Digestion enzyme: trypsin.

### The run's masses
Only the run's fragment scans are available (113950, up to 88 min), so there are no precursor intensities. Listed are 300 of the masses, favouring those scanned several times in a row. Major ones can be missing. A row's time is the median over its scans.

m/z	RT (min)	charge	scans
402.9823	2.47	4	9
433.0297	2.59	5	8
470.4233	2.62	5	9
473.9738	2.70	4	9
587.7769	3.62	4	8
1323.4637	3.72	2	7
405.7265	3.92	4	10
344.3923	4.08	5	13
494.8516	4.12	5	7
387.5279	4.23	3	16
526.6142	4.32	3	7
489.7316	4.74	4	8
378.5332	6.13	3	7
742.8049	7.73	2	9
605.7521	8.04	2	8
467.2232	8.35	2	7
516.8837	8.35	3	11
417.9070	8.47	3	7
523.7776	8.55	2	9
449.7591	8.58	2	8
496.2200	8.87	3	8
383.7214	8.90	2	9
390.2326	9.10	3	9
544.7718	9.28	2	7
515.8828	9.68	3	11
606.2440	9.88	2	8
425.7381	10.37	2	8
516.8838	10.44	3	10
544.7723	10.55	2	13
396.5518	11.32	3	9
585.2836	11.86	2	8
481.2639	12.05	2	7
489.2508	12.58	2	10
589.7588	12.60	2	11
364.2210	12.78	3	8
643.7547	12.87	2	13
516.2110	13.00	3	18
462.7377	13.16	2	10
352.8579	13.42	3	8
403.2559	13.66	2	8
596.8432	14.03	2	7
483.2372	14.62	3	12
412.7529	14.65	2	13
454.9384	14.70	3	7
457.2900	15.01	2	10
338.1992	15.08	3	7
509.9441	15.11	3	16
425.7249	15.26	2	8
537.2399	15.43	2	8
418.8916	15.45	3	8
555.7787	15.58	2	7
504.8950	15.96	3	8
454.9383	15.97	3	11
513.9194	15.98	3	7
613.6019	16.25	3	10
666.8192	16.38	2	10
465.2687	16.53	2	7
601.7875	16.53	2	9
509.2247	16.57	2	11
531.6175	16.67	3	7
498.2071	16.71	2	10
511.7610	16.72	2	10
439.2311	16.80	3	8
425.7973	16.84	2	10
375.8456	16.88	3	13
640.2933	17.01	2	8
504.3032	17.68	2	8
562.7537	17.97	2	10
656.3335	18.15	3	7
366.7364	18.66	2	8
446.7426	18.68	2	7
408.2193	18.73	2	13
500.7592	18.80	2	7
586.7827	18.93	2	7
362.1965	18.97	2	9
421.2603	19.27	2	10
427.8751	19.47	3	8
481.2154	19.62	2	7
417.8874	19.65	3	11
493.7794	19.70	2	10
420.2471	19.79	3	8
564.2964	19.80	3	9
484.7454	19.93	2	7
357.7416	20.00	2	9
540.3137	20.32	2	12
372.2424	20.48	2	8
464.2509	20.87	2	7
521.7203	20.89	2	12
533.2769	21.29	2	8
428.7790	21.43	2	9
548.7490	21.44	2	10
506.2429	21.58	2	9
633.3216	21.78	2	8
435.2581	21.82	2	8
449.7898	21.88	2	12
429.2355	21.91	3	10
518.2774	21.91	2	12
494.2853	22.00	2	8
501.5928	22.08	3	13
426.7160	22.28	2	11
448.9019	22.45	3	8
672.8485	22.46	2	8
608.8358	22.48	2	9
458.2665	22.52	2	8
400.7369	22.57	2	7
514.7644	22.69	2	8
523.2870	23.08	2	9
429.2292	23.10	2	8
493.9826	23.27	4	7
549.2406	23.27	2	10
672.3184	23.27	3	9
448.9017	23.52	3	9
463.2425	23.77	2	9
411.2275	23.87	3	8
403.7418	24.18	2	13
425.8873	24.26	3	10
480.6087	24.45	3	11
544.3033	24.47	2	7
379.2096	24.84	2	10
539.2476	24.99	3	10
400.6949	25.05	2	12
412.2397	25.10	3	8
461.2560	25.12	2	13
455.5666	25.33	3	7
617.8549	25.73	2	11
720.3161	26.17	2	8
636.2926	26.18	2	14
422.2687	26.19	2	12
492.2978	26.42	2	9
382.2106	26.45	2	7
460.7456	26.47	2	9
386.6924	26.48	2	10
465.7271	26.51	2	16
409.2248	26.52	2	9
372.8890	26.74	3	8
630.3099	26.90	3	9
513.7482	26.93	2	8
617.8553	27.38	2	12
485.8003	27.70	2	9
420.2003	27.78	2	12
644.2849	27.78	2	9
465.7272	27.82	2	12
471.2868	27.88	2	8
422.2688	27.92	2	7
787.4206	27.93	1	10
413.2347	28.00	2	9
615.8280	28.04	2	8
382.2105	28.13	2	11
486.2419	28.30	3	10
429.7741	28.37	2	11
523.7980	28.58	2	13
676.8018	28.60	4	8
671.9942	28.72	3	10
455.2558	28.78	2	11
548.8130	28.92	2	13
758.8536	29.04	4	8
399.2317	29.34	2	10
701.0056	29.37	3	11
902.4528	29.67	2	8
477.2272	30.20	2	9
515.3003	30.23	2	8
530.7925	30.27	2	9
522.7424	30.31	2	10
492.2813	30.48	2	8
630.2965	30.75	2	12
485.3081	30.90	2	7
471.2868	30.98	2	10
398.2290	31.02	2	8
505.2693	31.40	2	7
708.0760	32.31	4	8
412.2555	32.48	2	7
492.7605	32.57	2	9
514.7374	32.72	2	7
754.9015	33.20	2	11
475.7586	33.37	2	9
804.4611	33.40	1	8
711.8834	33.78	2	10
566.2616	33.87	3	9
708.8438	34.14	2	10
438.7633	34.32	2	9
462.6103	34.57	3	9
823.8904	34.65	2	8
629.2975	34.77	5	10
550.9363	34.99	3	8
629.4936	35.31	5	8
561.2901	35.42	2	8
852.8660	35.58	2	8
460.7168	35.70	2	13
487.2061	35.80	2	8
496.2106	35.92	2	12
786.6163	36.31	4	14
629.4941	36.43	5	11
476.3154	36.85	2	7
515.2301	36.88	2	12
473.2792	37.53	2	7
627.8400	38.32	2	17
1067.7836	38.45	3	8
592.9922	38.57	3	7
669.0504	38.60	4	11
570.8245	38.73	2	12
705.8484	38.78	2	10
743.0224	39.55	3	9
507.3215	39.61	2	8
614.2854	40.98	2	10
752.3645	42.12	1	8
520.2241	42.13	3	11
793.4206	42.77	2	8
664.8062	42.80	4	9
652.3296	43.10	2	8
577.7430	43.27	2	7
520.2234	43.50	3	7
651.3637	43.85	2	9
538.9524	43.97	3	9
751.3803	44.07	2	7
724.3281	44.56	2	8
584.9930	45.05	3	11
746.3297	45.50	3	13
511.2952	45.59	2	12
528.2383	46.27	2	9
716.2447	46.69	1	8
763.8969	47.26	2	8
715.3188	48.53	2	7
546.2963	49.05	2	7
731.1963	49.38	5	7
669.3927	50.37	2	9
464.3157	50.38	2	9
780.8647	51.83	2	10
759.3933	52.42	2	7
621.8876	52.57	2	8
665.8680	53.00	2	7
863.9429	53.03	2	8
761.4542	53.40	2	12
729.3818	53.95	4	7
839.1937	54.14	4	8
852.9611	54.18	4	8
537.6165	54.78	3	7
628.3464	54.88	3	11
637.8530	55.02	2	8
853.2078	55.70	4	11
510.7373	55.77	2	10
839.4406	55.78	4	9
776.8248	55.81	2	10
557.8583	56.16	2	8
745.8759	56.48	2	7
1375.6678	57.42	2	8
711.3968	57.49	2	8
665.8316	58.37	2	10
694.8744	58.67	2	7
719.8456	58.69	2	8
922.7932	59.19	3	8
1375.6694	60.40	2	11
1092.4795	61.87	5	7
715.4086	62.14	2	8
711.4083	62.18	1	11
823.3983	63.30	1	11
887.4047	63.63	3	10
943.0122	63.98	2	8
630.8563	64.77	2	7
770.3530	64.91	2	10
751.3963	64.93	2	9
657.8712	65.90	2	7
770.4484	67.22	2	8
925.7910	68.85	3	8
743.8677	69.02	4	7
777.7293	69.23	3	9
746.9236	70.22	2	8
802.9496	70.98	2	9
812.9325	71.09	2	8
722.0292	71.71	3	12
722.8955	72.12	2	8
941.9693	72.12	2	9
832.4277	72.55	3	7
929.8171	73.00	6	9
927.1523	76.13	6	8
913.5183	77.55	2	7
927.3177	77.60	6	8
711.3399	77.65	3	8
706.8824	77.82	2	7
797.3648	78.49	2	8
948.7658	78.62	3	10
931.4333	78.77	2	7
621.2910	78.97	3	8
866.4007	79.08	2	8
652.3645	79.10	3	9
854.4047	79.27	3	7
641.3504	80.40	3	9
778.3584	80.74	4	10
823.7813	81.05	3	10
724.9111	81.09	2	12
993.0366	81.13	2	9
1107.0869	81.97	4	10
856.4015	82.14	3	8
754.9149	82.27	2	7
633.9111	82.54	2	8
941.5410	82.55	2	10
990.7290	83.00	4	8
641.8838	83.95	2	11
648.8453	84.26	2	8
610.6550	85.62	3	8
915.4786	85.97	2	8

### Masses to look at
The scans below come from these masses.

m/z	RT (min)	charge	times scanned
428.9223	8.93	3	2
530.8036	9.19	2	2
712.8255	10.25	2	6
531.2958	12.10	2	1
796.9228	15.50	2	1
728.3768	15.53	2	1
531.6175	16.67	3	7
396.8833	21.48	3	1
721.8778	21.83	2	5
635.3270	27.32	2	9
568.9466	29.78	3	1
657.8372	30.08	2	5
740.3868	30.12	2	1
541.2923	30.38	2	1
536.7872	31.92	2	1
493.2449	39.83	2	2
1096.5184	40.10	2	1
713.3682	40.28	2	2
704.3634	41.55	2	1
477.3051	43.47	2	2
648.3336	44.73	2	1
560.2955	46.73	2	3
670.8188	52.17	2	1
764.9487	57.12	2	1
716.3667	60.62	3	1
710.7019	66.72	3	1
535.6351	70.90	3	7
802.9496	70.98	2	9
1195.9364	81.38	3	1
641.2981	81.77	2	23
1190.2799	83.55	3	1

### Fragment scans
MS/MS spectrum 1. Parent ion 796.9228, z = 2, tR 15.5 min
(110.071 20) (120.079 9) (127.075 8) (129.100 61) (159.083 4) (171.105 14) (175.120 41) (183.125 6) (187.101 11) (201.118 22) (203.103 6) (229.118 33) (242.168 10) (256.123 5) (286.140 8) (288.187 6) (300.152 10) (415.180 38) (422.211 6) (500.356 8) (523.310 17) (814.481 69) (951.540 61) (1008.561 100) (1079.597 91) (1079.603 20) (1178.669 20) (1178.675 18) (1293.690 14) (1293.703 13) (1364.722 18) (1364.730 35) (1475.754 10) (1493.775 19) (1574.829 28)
ID: VEADVAGHGQEVLIR
Chance of being right: 0.99
Next best: none
Annotated peaks: y1+ = 175.120, y4+ = 500.356, y7+ = 814.481, y8+ = 951.540, y9+ = 1008.561, y10+ = 1079.597, y11+ = 1178.669, y12+ = 1293.690, y13+ = 1364.730, y14+ = 1493.775, b2+ = 229.118, b4+ = 415.180, y14-H2O+ = 1475.754, internal ADV = 286.140, imm. H = 110.071

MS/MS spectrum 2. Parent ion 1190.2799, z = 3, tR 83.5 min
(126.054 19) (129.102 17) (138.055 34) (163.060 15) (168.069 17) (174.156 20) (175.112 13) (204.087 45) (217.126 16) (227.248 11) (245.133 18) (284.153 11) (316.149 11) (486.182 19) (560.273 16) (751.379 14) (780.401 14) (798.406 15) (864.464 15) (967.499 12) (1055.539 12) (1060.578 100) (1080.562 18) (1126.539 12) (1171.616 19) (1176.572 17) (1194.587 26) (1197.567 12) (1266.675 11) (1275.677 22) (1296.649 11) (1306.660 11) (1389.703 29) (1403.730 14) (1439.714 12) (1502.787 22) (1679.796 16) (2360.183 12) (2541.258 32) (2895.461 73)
ID: IMISEVPSVAPEYVYFFNNTSVLQDEVLAHR with an M+1 precursor
Chance of being right: 0.75
Next best: IMISEVPSVAPEYVYFFNNTSVIQDEVLAHR with an M+1 precursor (confidence 0.05)
The I/L forms fit the peaks equally well.
Annotated peaks (top candidate): y8+ = 967.499, y9+ = 1080.562, y11+ = 1266.675, y14++ = 798.406, y21+ = 2541.258, y22++ = 1306.660, y25+ = 2895.461, b2+ = 245.133, y25-NH3++ = 1439.714, internal SEV = 316.149

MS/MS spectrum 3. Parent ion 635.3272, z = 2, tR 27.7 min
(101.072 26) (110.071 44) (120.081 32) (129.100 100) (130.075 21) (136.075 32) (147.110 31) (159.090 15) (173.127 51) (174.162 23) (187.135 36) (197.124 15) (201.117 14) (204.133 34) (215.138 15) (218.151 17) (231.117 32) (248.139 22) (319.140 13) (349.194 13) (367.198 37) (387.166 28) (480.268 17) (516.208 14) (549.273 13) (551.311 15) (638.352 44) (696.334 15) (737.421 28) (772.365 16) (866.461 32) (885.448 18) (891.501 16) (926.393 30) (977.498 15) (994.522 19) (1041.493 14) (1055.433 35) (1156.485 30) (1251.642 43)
ID: QFQEVSALYGK
Chance of being right: 0.99
Next best: none
Annotated peaks: y1+ = 147.110, y2+ = 204.133, y3+ = 367.198, y6+ = 638.352, y7+ = 737.421, y8+ = 866.461, y9+ = 994.522, y9-NH3+ = 977.498, b3-NH3+ = 387.166, b4-NH3+ = 516.208, b7-H2O+ = 772.365, b8-H2O+ = 885.448, a1+ = 101.072, a2+ = 248.139, imm. F = 120.081, imm. Y = 136.075

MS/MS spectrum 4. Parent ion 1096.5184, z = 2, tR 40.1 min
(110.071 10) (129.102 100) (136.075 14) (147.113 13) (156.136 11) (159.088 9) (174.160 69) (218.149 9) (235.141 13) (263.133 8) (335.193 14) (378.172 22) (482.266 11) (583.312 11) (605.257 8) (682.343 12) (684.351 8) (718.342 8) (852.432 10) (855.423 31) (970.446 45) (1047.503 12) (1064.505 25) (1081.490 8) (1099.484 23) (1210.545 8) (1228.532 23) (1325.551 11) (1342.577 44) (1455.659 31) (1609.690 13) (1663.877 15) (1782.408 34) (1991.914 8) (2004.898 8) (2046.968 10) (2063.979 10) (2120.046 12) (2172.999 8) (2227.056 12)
ID: VYDASSLLNEEN[+0.9840]GNTTFSTK with an M+1 precursor
Chance of being right: 0.90
Next best: none
Annotated peaks: y1+ = 147.113, y3+ = 335.193, y4+ = 482.266, y5+ = 583.312, y6+ = 684.351, y8+ = 855.423, y9+ = 970.446, y10+ = 1099.484, y11+ = 1228.532, y12+ = 1342.577, y13+ = 1455.659, b3+ = 378.172, y1-H2O+ = 129.102, y10-H2O+ = 1081.490, y12-NH3+ = 1325.551, b6-H2O+ = 605.257, b7-H2O+ = 718.342, a2+ = 235.141, imm. Y = 136.075

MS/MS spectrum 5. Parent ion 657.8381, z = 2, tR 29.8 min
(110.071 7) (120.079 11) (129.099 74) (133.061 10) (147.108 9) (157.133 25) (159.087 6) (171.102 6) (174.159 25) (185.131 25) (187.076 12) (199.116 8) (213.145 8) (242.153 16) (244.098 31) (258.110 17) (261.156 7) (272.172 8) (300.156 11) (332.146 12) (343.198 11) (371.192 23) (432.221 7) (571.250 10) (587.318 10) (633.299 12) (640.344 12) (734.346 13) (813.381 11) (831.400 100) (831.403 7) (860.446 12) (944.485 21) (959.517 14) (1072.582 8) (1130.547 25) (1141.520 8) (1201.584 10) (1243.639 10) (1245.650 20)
ID: LAGELPTGWENK
Chance of being right: 0.99
Next best: none
Annotated peaks: y2+ = 261.156, y5+ = 633.299, y6+ = 734.346, y7+ = 831.400, y8+ = 944.485, y10+ = 1130.547, y11+ = 1201.584, b2+ = 185.131, b3+ = 242.153, b4+ = 371.192, y7-H2O+ = 813.381, a2+ = 157.133, a4+ = 343.198, internal AGE = 258.110, internal GEL = 300.156, internal PTGWE = 571.250

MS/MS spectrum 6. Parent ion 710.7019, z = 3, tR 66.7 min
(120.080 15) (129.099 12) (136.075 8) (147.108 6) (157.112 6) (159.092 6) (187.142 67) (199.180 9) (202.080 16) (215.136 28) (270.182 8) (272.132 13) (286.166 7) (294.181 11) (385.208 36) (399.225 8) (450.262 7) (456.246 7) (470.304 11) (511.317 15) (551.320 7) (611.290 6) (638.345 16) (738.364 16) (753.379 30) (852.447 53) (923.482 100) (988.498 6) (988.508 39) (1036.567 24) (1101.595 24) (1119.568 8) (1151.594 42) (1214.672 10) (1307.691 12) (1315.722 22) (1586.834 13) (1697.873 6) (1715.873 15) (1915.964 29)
ID: TLAEEGDVTLLHLTMLSMR
Chance of being right: 0.90
Next best: none
Annotated peaks: y6+ = 738.364, y8+ = 988.508, y9+ = 1101.595, y10+ = 1214.672, y11+ = 1315.722, y14+ = 1586.834, y15+ = 1715.873, y17+ = 1915.964, b2+ = 215.136, y15-H2O+ = 1697.873, a2+ = 187.142
Likely interfering peptide: LGVDIAVDSTGVFK (2+, m/z 710.89): b3+ = 270.182, y2+ = 294.181, b4+ = 385.208, y5+ = 551.320, y7+ = 753.379, y8+ = 852.447, y9+ = 923.482, y10+ = 1036.567, y11+ = 1151.594, y13+ = 1307.691

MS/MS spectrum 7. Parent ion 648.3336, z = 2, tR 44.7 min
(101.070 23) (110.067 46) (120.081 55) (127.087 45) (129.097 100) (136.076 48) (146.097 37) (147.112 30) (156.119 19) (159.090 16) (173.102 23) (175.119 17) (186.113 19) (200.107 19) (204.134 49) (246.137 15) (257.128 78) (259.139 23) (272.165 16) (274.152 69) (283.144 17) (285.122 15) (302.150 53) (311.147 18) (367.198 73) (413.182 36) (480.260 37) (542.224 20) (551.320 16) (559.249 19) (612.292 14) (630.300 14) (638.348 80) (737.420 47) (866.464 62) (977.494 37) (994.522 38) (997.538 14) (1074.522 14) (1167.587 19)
Against scan 3, this peptide measures about 26.01 Da heavier. Recurring here: scan 3's y1+, y2+, y3+, y6+, y7+, y8+ and y9+.
ID: [+26.0157]-QFQEVSALYGK
Chance of being right: 0.55
Next best: none
Annotated peaks: y1+ = 147.112, y2+ = 204.134, y3+ = 367.198, y5+ = 551.320, y6+ = 638.348, y7+ = 737.420, y8+ = 866.464, y9+ = 994.522, b2+ = 302.150, b4+ = 559.249, y9-NH3+ = 977.494, b2-NH3+ = 285.122, b3-NH3+ = 413.182, b4-NH3+ = 542.224, b9-H2O+ = 1074.522, a1+ = 127.087, a2+ = 274.152, imm. Q = 101.070, imm. F = 120.081, imm. Y = 136.076

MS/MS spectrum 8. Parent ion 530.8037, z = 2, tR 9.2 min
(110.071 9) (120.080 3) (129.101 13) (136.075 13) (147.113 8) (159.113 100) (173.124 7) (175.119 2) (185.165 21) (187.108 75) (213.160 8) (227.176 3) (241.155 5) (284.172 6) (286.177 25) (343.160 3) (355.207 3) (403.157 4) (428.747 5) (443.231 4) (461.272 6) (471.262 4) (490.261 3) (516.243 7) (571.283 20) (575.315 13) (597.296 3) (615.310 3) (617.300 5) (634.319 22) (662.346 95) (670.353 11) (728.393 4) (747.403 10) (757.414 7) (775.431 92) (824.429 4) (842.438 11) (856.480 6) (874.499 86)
ID: SVVLSNSNIK
Chance of being right: 0.99
Next best: none
Annotated peaks: y1+ = 147.113, y4+ = 461.272, y5+ = 575.315, y6+ = 662.346, y7+ = 775.431, y8+ = 874.499, b2+ = 187.108, b3+ = 286.177, y1-H2O+ = 129.101, y7-H2O+ = 757.414, y8-H2O++ = 428.747, a2+ = 159.113, internal VL-CO = 185.165, internal VL = 213.160, internal SNSN = 403.157

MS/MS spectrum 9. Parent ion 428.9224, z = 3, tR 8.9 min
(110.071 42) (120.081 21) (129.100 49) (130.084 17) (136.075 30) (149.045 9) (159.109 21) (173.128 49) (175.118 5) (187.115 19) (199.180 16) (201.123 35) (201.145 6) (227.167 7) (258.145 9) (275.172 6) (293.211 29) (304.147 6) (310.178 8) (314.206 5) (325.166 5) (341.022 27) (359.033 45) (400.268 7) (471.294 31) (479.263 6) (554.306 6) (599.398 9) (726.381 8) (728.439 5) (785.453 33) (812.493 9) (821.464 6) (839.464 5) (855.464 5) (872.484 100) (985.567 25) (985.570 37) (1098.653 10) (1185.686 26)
ID: VSLLSGEKPVQK
Chance of being right: 0.99
Next best: none
Annotated peaks: y2+ = 275.172, y4+ = 471.294, y6+ = 728.439, y7+ = 785.453, y8+ = 872.484, y9+ = 985.567, y10+ = 1098.653, y11+ = 1185.686, y1-NH3+ = 130.084, y2-NH3+ = 258.145, y8-NH3+ = 855.464, internal SLL = 314.206

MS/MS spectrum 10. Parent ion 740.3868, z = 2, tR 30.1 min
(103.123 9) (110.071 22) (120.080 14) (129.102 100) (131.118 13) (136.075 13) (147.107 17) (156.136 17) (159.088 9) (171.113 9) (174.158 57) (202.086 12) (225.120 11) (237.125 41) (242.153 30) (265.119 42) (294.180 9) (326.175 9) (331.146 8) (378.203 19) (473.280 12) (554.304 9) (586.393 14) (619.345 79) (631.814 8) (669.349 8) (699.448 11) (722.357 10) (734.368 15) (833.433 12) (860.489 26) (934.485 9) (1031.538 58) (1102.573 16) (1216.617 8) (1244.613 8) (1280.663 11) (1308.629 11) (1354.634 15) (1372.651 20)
ID: TYLAPTVTLNN[+0.9840]GSK
Chance of being right: 0.70
Next best: TYLAPTVTLN[+0.9840]NGSK (confidence 0.15)
Same sequence; the site is what is uncertain.
Annotated peaks (top candidate): y7+ = 734.368, y8+ = 833.433, y9+ = 934.485, y10+ = 1031.538, y11+ = 1102.573, b2+ = 265.119, b3+ = 378.203, y1-H2O+ = 129.102, a2+ = 237.125, imm. Y = 136.075

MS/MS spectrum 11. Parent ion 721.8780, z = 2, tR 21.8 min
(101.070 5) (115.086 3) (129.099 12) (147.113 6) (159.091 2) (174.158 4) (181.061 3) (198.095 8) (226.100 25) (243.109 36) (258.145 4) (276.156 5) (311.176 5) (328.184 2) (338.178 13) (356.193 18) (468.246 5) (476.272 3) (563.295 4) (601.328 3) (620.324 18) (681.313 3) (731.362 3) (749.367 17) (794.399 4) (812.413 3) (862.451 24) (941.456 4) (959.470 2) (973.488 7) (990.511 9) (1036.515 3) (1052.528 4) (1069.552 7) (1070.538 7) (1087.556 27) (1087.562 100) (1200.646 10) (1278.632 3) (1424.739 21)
ID: QNLPQLEGSSIEK
Chance of being right: 0.99
Next best: none
Annotated peaks: y1+ = 147.113, y2+ = 276.156, y4+ = 476.272, y6+ = 620.324, y7+ = 749.367, y8+ = 862.451, y9+ = 990.511, y10+ = 1087.562, y11+ = 1200.646, b2+ = 243.109, b3+ = 356.193, y2-H2O+ = 258.145, y7-H2O+ = 731.362, y9-NH3+ = 973.488, y10-H2O+ = 1069.552, y10-NH3+ = 1070.538, b3-H2O+ = 338.178, b10-H2O+ = 1036.515, b12-H2O+ = 1278.632, a1+ = 101.070, internal PQLE = 468.246

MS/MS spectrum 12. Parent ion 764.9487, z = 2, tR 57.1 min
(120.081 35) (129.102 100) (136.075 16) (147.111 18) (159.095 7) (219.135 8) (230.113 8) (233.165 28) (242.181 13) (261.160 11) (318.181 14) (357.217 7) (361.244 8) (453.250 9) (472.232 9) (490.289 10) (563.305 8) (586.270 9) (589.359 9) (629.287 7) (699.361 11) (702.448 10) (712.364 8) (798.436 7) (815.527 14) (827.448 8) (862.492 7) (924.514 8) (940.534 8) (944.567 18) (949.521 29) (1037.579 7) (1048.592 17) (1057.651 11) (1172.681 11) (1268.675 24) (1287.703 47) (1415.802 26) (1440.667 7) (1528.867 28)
ID: LKDDLELLVETIK
Chance of being right: 0.99
Next best: none
Annotated peaks: y1+ = 147.111, y3+ = 361.244, y4+ = 490.289, y5+ = 589.359, y6+ = 702.448, y7+ = 815.527, y8+ = 944.567, y9+ = 1057.651, y10+ = 1172.681, y11+ = 1287.703, y12+ = 1415.802, b3+ = 357.217, b4+ = 472.232, b7+ = 827.448, b8+ = 940.534, y1-H2O+ = 129.102
Likely interfering peptide: FLGYVSSLVDVTTK (2+, m/z 764.92): b2+ = 261.160, b3+ = 318.181, y5+ = 563.305, y8+ = 862.492, y9+ = 949.521, y10+ = 1048.592, y12+ = 1268.675

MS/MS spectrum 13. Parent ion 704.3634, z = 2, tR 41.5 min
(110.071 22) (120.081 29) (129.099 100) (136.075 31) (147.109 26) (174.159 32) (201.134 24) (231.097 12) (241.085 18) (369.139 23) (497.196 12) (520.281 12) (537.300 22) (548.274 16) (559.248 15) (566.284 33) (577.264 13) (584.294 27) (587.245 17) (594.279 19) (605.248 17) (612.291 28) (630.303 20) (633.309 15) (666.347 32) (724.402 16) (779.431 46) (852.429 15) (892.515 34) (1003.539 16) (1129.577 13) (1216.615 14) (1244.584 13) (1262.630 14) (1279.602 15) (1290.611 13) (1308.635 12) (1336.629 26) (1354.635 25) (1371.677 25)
ID: EEQQLLENYLK with an M+1 precursor
Chance of being right: 0.90
Next best: none
Annotated peaks: y4+ = 537.300, y5+ = 666.347, y6+ = 779.431, y7+ = 892.515, y4-NH3+ = 520.281, y8-NH3+ = 1003.539, b2-H2O+ = 241.085, b3-H2O+ = 369.139, b4-H2O+ = 497.196, a2+ = 231.097, imm. Y = 136.075

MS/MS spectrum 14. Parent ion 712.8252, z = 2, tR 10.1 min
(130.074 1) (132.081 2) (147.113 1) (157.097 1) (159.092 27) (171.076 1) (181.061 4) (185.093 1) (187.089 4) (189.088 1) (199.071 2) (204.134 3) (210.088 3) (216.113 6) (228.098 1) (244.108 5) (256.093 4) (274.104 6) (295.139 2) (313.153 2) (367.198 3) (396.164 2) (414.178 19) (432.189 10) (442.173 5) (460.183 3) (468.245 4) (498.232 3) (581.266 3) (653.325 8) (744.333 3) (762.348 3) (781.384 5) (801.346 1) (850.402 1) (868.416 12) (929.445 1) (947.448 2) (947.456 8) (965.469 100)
ID: ESGWPSQGQTYGK
Chance of being right: 0.99
Next best: none
Annotated peaks: y1+ = 147.113, y2+ = 204.134, y3+ = 367.198, y4+ = 468.245, y6+ = 653.325, y7+ = 781.384, y8+ = 868.416, y9+ = 965.469, b3+ = 274.104, b4+ = 460.183, y8-H2O+ = 850.402, y9-H2O+ = 947.456, b2-H2O+ = 199.071, b3-H2O+ = 256.093, b4-H2O+ = 442.173, a2+ = 189.088, a4+ = 432.189, internal PS-CO = 157.097, internal PS = 185.093, internal GW-CO = 216.113, internal GW = 244.108, internal PSQ-H2O = 295.139, internal PSQ = 313.153, internal PSQGQ = 498.232, imm. W = 159.092

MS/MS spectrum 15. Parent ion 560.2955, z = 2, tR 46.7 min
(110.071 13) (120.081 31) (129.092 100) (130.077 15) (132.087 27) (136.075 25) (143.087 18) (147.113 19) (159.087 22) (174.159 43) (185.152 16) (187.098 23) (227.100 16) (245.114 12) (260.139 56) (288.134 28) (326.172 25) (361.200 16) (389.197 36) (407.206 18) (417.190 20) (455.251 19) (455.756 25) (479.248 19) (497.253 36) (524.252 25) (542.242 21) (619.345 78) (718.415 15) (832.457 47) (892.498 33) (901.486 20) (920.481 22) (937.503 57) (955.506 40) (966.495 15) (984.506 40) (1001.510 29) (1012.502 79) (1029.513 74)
ID: TWNVPEVFK
Chance of being right: 0.99
Next best: none
Annotated peaks: y1+ = 147.113, y5+ = 619.345, y6+ = 718.415, y7+ = 832.457, b2+ = 288.134, y8-NH3+ = 1001.510, a2+ = 260.139, internal VPE = 326.172, internal WNVP = 497.253, imm. F = 120.081

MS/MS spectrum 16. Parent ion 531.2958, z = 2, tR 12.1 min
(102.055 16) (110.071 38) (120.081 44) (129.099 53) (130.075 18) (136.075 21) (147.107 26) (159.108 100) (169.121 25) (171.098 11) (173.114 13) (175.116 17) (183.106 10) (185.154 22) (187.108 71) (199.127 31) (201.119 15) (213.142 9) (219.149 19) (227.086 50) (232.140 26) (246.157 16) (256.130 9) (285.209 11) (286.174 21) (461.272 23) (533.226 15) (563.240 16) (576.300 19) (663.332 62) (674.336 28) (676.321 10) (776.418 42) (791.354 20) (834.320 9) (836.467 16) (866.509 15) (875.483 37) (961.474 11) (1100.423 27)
Against scan 8, the neutral mass is about 0.98 Da heavier. Shared peaks include scan 8's b2+, b3+ and y4+. Shifted by that mass: scan 8's y5+ to 576.300, y6+ to 663.332, y7+ to 776.418, y8+ to 875.483.
ID: SVVLSN[+0.9840]SNIK
Chance of being right: 0.98
Next best: none
Annotated peaks: y4+ = 461.272, y5+ = 576.300, y6+ = 663.332, y7+ = 776.418, y8+ = 875.483, b2+ = 187.108, b3+ = 286.174

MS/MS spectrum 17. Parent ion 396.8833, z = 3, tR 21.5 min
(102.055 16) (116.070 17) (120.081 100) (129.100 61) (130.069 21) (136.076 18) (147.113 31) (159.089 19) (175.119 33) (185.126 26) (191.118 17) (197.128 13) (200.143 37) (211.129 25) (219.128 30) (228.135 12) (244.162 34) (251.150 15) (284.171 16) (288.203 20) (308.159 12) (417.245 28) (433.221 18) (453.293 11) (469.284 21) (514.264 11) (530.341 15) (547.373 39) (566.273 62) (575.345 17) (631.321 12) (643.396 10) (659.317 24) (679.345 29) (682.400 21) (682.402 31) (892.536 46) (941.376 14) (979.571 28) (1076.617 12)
ID: FREPEIELR
Chance of being right: 0.80
Next best: none
Annotated peaks: y1+ = 175.119, y2+ = 288.203, y3+ = 417.245, b3+ = 433.221, b5+ = 659.317, a5+ = 631.321, imm. E = 102.055, imm. F = 120.081

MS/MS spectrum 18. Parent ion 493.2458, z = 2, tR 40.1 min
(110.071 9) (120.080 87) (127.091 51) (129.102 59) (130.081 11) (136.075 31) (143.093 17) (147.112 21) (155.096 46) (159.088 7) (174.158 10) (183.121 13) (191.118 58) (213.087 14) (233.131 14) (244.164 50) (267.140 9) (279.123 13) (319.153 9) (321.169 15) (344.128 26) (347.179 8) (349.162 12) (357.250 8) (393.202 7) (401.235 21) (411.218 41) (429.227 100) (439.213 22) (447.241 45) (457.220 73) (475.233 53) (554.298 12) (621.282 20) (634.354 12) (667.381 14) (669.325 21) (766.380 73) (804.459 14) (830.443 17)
ID: AFPDMLYK with an M+1 precursor
Chance of being right: 0.99
Next best: none
Annotated peaks: y1+ = 147.112, y4+ = 554.298, y5+ = 669.325, y6+ = 766.380, y7++ = 457.220, y1-H2O+ = 129.102, a2+ = 191.118, internal PDM = 344.128, imm. F = 120.080, imm. Y = 136.075

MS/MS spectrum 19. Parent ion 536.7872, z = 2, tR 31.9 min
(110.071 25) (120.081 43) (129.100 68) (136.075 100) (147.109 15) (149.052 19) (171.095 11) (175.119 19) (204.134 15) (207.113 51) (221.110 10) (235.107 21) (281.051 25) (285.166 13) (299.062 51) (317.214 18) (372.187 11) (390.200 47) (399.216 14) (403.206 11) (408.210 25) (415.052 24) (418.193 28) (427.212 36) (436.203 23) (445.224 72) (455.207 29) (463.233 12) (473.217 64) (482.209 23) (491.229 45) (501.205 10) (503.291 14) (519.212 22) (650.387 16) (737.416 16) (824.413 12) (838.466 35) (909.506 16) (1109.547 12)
ID: YATSFSVLGK
Chance of being right: 0.99
Next best: none
Annotated peaks: y2+ = 204.134, y3+ = 317.214, y6+ = 650.387, y7+ = 737.416, y8+ = 838.466, y9+ = 909.506, b2+ = 235.107, y1-H2O+ = 129.100, a2+ = 207.113, imm. F = 120.081, imm. Y = 136.075

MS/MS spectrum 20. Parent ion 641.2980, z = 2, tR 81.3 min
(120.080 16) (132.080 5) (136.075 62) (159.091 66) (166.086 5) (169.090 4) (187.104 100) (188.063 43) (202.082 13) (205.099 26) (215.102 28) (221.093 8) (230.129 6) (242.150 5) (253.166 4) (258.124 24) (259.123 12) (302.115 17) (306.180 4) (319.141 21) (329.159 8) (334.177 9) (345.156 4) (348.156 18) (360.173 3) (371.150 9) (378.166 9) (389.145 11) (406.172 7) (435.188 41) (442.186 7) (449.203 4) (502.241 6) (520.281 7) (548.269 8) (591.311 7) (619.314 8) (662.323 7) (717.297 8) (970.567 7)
ID: DVYGIAWASNW
Chance of being right: 0.99
Next best: none
Annotated peaks: y1+ = 205.099, y2+ = 319.141, y3+ = 406.172, b2+ = 215.102, b3+ = 378.166, b4+ = 435.188, b5+ = 548.269, b6+ = 619.314, y2-NH3+ = 302.115, y3-NH3+ = 389.145, y6-NH3+ = 717.297, a5+ = 520.281, a6+ = 591.311, internal SN = 202.082, internal YG = 221.093, internal AW-CO = 230.129, internal GIA = 242.150, internal AW = 258.124, internal AWA = 329.159, internal YGI = 334.177, internal WAS = 345.156, imm. Y = 136.075, imm. W = 159.091

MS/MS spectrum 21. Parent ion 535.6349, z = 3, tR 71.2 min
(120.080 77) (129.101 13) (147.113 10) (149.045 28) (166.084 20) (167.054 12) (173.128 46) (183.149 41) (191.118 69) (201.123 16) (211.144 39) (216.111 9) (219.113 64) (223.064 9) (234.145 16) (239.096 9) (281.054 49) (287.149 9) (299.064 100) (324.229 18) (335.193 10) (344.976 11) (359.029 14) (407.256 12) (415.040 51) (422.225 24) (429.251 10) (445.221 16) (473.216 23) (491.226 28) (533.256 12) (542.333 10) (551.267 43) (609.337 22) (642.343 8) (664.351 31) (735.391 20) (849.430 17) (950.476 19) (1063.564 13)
ID: AFLPLLTNALESTSK
Chance of being right: 0.99
Next best: none
Annotated peaks: y1+ = 147.113, y2+ = 234.145, y3+ = 335.193, y4+ = 422.225, y5+ = 551.267, y6+ = 664.351, y7+ = 735.391, y8+ = 849.430, y9+ = 950.476, y10+ = 1063.564, b2+ = 219.113, b4+ = 429.251, b5+ = 542.333, y1-H2O+ = 129.101, y5-H2O+ = 533.256, a2+ = 191.118, internal LP-CO = 183.149, internal LP = 211.144, internal LPL = 324.229, imm. F = 120.080

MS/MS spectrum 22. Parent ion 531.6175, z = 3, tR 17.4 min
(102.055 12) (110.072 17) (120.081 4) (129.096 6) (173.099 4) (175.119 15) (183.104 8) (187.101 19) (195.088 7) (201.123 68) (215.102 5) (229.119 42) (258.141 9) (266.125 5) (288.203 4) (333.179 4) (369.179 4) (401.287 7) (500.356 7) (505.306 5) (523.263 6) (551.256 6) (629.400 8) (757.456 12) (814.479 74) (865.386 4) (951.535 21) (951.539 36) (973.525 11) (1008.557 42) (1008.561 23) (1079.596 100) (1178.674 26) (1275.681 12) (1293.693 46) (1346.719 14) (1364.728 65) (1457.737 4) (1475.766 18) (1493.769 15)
Same neutral mass as scan 1, at another charge, but 2 min later. The peaks in common include scan 1's y7+, y8+, y9+, y10+, y11+, y12+, y13+ and y14+.
ID: VEADVAGHGQEVLIR
Chance of being right: 0.99
Next best: none
Annotated peaks: y1+ = 175.119, y2+ = 288.203, y3+ = 401.287, y4+ = 500.356, y5+ = 629.400, y6+ = 757.456, y7+ = 814.479, y8+ = 951.539, y9+ = 1008.557, y10+ = 1079.596, y11+ = 1178.674, y12+ = 1293.693, y13+ = 1364.728, y14+ = 1493.769, b2+ = 229.119, y12-H2O+ = 1275.681, y13-H2O+ = 1346.719, y14-H2O+ = 1475.766, a2+ = 201.123, internal GH = 195.088, internal DV = 215.102, internal AGH = 266.125, imm. E = 102.055, imm. H = 110.072

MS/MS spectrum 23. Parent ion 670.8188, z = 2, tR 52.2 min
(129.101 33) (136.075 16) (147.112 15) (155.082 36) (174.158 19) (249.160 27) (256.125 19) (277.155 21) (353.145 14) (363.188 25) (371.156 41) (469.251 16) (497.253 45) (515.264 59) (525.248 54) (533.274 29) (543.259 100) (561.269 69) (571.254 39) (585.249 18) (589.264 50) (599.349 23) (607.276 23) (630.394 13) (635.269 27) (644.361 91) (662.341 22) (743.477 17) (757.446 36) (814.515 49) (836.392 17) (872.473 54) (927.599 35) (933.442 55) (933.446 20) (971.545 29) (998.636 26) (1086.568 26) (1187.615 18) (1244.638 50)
ID: YLMPGLGDFGDR
Chance of being right: 0.90
Next best: none
Annotated peaks: y8+ = 836.392, y9+ = 933.442, b2+ = 277.155, a2+ = 249.160, imm. Y = 136.075

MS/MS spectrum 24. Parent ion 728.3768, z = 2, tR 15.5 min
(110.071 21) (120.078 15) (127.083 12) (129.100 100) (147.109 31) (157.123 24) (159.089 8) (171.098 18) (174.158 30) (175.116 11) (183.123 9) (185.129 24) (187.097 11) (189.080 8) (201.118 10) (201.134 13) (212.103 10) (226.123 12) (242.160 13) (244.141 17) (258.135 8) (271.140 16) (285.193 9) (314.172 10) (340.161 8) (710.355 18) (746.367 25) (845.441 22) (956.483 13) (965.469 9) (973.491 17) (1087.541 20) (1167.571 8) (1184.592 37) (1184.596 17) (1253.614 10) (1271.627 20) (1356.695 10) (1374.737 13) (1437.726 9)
ID: ALSPNQVNDELQK
Chance of being right: 0.99
Next best: none
Annotated peaks: y6+ = 746.367, y7+ = 845.441, y8+ = 973.491, y9+ = 1087.541, y10+ = 1184.592, y11+ = 1271.627, b2+ = 185.129, y10-NH3+ = 1167.571, y11-H2O+ = 1253.614, internal PNQ = 340.161

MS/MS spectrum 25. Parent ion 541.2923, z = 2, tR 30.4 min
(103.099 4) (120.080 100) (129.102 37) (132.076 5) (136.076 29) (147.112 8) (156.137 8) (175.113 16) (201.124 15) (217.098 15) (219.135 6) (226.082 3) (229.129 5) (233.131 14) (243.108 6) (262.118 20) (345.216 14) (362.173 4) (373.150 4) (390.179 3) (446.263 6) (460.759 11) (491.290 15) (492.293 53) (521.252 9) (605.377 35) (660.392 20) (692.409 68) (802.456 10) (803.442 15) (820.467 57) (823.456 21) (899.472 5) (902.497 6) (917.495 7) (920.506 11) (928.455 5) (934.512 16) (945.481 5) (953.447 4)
ID: FNQSIFVAR
Chance of being right: 0.99
Next best: none
Annotated peaks: y4+ = 492.293, y5+ = 605.377, y6+ = 692.409, y7+ = 820.467, y8+ = 934.512, b2+ = 262.118, b3+ = 390.179, y2-NH3+ = 229.129, y7-H2O+ = 802.456, y7-NH3+ = 803.442, b3-NH3+ = 373.150, internal SI = 201.124, internal NQ = 243.108, imm. F = 120.080

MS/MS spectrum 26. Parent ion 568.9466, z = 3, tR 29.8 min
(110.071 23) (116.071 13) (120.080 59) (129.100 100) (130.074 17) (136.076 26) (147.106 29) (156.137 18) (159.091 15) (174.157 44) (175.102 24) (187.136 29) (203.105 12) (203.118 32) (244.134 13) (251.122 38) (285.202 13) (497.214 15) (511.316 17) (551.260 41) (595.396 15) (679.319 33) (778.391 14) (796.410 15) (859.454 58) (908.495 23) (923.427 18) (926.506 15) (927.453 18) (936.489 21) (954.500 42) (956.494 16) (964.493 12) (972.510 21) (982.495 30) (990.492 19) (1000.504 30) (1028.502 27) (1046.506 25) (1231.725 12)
ID: LQHVNFGMVQGMSTR
Chance of being right: 0.90
Next best: none
Annotated peaks: y5+ = 551.260, y6+ = 679.319, y7+ = 778.391, b7+ = 796.410, b8+ = 927.453, y2-NH3++ = 130.074, imm. H = 110.071, imm. F = 120.080

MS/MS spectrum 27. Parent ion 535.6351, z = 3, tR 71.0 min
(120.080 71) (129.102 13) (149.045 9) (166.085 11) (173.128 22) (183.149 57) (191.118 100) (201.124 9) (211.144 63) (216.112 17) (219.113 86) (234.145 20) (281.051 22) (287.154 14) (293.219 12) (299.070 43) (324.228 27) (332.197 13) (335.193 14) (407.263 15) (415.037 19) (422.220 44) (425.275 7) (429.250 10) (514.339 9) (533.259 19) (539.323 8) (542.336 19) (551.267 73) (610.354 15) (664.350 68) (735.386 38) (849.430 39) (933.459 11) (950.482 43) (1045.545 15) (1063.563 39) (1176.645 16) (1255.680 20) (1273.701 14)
Same precursor as scan 21 and at about the same time. Shared peaks include that scan's y3+, y4+, y5+, y6+, y7+, y8+, y9+ and y10+.
ID: AFLPLLTNALESTSK
Chance of being right: 0.99
Next best: none
Annotated peaks: y2+ = 234.145, y3+ = 335.193, y4+ = 422.220, y5+ = 551.267, y6+ = 664.350, y7+ = 735.386, y8+ = 849.430, y9+ = 950.482, y10+ = 1063.563, y11+ = 1176.645, y12+ = 1273.701, b2+ = 219.113, b3+ = 332.197, b4+ = 429.250, b5+ = 542.336, y1-H2O+ = 129.102, y5-H2O+ = 533.259, y9-NH3+ = 933.459, y10-H2O+ = 1045.545, y12-H2O+ = 1255.680, a2+ = 191.118, a5+ = 514.339, internal LP-CO = 183.149, internal LP = 211.144, internal LPL = 324.228, internal PLLT = 425.275, internal PLLTN = 539.323, internal PLLTNA = 610.354, imm. F = 120.080

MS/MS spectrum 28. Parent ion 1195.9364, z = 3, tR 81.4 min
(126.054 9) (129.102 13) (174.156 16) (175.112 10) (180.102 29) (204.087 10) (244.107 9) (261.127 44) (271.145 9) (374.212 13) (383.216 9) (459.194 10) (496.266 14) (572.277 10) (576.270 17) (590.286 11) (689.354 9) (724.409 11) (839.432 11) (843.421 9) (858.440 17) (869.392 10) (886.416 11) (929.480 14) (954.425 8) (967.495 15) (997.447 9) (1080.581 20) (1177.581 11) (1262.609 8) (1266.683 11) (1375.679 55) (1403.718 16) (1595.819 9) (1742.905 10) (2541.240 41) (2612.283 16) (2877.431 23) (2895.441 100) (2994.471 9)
ID: IM[+15.9949]ISEVPSVAPEYVYFFNNTSVLQDEVLAHR with an M+2 precursor
Chance of being right: 0.80
Next best: IM[+15.9949]ISEVPSVAPEYVYFFNNTSVIQDEVLAHR with an M+2 precursor (confidence 0.05)
The I/L forms fit the peaks equally well.
Annotated peaks (top candidate): y3+ = 383.216, y6+ = 724.409, y7+ = 839.432, y8+ = 967.495, y9+ = 1080.581, y11+ = 1266.683, y14+ = 1595.819, y21+ = 2541.240, y22+ = 2612.283, y25+ = 2895.441, y26+ = 2994.471, b2+ = 261.127, b3+ = 374.212, b5+ = 590.286, b6+ = 689.354, y21-NH3++ = 1262.609, y25-H2O+ = 2877.431, b5-H2O+ = 572.277

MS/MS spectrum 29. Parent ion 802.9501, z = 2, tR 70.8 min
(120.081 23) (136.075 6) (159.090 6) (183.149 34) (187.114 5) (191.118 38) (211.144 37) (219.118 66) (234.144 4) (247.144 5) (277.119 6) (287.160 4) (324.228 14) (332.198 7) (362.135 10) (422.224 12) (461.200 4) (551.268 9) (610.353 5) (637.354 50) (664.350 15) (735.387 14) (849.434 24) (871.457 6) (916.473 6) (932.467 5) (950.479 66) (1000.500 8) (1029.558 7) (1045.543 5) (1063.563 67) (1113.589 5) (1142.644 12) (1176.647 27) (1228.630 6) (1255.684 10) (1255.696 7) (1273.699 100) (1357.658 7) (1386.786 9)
The same neutral mass as scan 27, in a different charge state and at about the same time. Shared peaks include that scan's y5+, y6+, y7+, y8+, y9+, y10+, y11+ and y12+.
ID: AFLPLLTNALESTSK
Chance of being right: 0.99
Next best: none
Annotated peaks: y2+ = 234.144, y4+ = 422.224, y5+ = 551.268, y6+ = 664.350, y7+ = 735.387, y8+ = 849.434, y9+ = 950.479, y10+ = 1063.563, y11+ = 1176.647, y12+ = 1273.699, y12++ = 637.354, y13+ = 1386.786, b3+ = 332.198, y9-H2O+ = 932.467, y10-H2O+ = 1045.543, y12-H2O+ = 1255.684, a2+ = 191.118, internal LP-CO = 183.149, internal LP = 211.144, internal LPL = 324.228, internal PLLTNA = 610.353, imm. F = 120.081
Likely interfering peptide: VFEDLESFETFIK (2+, m/z 802.40): b2+ = 247.144, y7+ = 871.457, y8+ = 1000.500, y9+ = 1113.589, y11+ = 1357.658

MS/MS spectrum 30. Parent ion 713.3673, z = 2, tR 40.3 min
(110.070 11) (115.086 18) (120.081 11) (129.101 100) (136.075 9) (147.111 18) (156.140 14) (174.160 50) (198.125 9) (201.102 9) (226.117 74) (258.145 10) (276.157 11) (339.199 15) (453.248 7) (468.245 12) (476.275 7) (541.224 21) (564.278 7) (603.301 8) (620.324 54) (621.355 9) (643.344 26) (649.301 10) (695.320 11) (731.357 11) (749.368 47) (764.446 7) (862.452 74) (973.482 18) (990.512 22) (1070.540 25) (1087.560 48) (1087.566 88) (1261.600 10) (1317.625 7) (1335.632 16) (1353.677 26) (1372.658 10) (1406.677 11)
Compared with scan 11, this peptide measures about 17.02 Da lighter. Recurring here: that scan's y1+, y2+, y4+, y6+, y7+, y8+, y9+ and y10+.
ID: [-17.0265]-QNLPQLEGSSIEK
Chance of being right: 0.99
Next best: none
Annotated peaks: y1+ = 147.111, y2+ = 276.157, y4+ = 476.275, y6+ = 620.324, y7+ = 749.368, y8+ = 862.452, y9+ = 990.512, y10+ = 1087.566, b5+ = 564.278, y1-H2O+ = 129.101, y2-H2O+ = 258.145, y6-NH3+ = 603.301, y7-H2O+ = 731.357, y9-NH3+ = 973.482, y10-NH3+ = 1070.540, b12-H2O+ = 1261.600, internal PQ-CO = 198.125, internal PQ = 226.117, internal NLPQ = 453.248, internal PQLE = 468.245

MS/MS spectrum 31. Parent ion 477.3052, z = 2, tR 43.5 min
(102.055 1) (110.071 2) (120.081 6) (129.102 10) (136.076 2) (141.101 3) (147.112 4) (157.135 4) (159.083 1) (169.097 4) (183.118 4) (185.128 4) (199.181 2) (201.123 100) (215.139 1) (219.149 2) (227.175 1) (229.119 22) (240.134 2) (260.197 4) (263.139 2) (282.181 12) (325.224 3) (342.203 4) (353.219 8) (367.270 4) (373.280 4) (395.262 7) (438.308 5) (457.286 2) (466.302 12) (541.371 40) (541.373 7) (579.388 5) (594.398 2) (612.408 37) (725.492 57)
ID: DIIAPALIK
Chance of being right: 0.99
Next best: none
Annotated peaks: y1+ = 147.112, y2+ = 260.197, y3+ = 373.280, y5+ = 541.371, y6+ = 612.408, y7+ = 725.492, b2+ = 229.119, b3+ = 342.203, y1-H2O+ = 129.102, a2+ = 201.123, internal AP-CO = 141.101, internal IA-CO = 157.135, internal AP = 169.097, internal IA = 185.128, internal II-CO = 199.181, internal II = 227.175, internal APA = 240.134, internal IAP = 282.181, internal IAPA = 353.219, internal IIAP = 395.262

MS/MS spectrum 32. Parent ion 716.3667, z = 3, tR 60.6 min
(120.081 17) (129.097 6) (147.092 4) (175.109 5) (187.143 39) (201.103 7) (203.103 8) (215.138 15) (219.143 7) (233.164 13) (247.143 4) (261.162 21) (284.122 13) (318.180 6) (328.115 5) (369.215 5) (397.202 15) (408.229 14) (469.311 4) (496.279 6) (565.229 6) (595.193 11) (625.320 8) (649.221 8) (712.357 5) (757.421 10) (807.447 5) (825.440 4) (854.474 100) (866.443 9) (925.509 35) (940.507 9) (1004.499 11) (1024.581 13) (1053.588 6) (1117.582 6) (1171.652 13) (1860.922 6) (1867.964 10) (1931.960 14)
ID: TLAEEGDVTLLHLTM[+15.9949]LSMR with an M+1 precursor
Chance of being right: 0.50
Next best: TLAEEGDVTLLHLTMLSM[+15.9949]R with an M+1 precursor (confidence 0.25)
Same sequence; the site is what is uncertain.
Annotated peaks (top candidate): y8+ = 1004.499, y9+ = 1117.582, y15++ = 866.443, y16+ = 1860.922, y17+ = 1931.960, b2+ = 215.138, y8-CH4SO+ = 940.507, y9-CH4SO+ = 1053.588, y17-CH4SO+ = 1867.964, b4-H2O+ = 397.202, a2+ = 187.143

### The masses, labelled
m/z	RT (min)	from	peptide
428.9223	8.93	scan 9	VSLLSGEKPVQK
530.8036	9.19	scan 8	SVVLSNSNIK
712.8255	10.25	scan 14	ESGWPSQGQTYGK
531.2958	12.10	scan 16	SVVLSN[+0.9840]SNIK
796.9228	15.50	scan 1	VEADVAGHGQEVLIR
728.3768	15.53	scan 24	ALSPNQVNDELQK
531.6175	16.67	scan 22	VEADVAGHGQEVLIR
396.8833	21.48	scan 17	FREPEIELR (uncertain)
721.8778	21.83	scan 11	QNLPQLEGSSIEK
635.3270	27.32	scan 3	QFQEVSALYGK
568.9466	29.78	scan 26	LQHVNFGMVQGMSTR
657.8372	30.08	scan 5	LAGELPTGWENK
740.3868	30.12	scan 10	TYLAPTVTLNN[+0.9840]GSK (site uncertain)
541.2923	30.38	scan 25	FNQSIFVAR
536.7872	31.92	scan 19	YATSFSVLGK
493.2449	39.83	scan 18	AFPDMLYK with an M+1 precursor
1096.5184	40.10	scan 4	VYDASSLLNEEN[+0.9840]GNTTFSTK with an M+1 precursor
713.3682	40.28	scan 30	[-17.0265]-QNLPQLEGSSIEK
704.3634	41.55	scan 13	EEQQLLENYLK with an M+1 precursor
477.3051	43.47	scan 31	DIIAPALIK
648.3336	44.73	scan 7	[+26.0157]-QFQEVSALYGK (uncertain)
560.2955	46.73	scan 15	TWNVPEVFK
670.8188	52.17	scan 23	YLMPGLGDFGDR
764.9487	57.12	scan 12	LKDDLELLVETIK
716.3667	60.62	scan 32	TLAEEGDVTLLHLTM[+15.9949]LSMR with an M+1 precursor (only a guess)
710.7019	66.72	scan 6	TLAEEGDVTLLHLTMLSMR
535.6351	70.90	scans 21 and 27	AFLPLLTNALESTSK
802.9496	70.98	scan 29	AFLPLLTNALESTSK
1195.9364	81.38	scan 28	IM[+15.9949]ISEVPSVAPEYVYFFNNTSVLQDEVLAHR with an M+2 precursor (I or L uncertain)
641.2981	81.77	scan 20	DVYGIAWASNW
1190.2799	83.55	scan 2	IMISEVPSVAPEYVYFFNNTSVLQDEVLAHR with an M+1 precursor (I or L uncertain)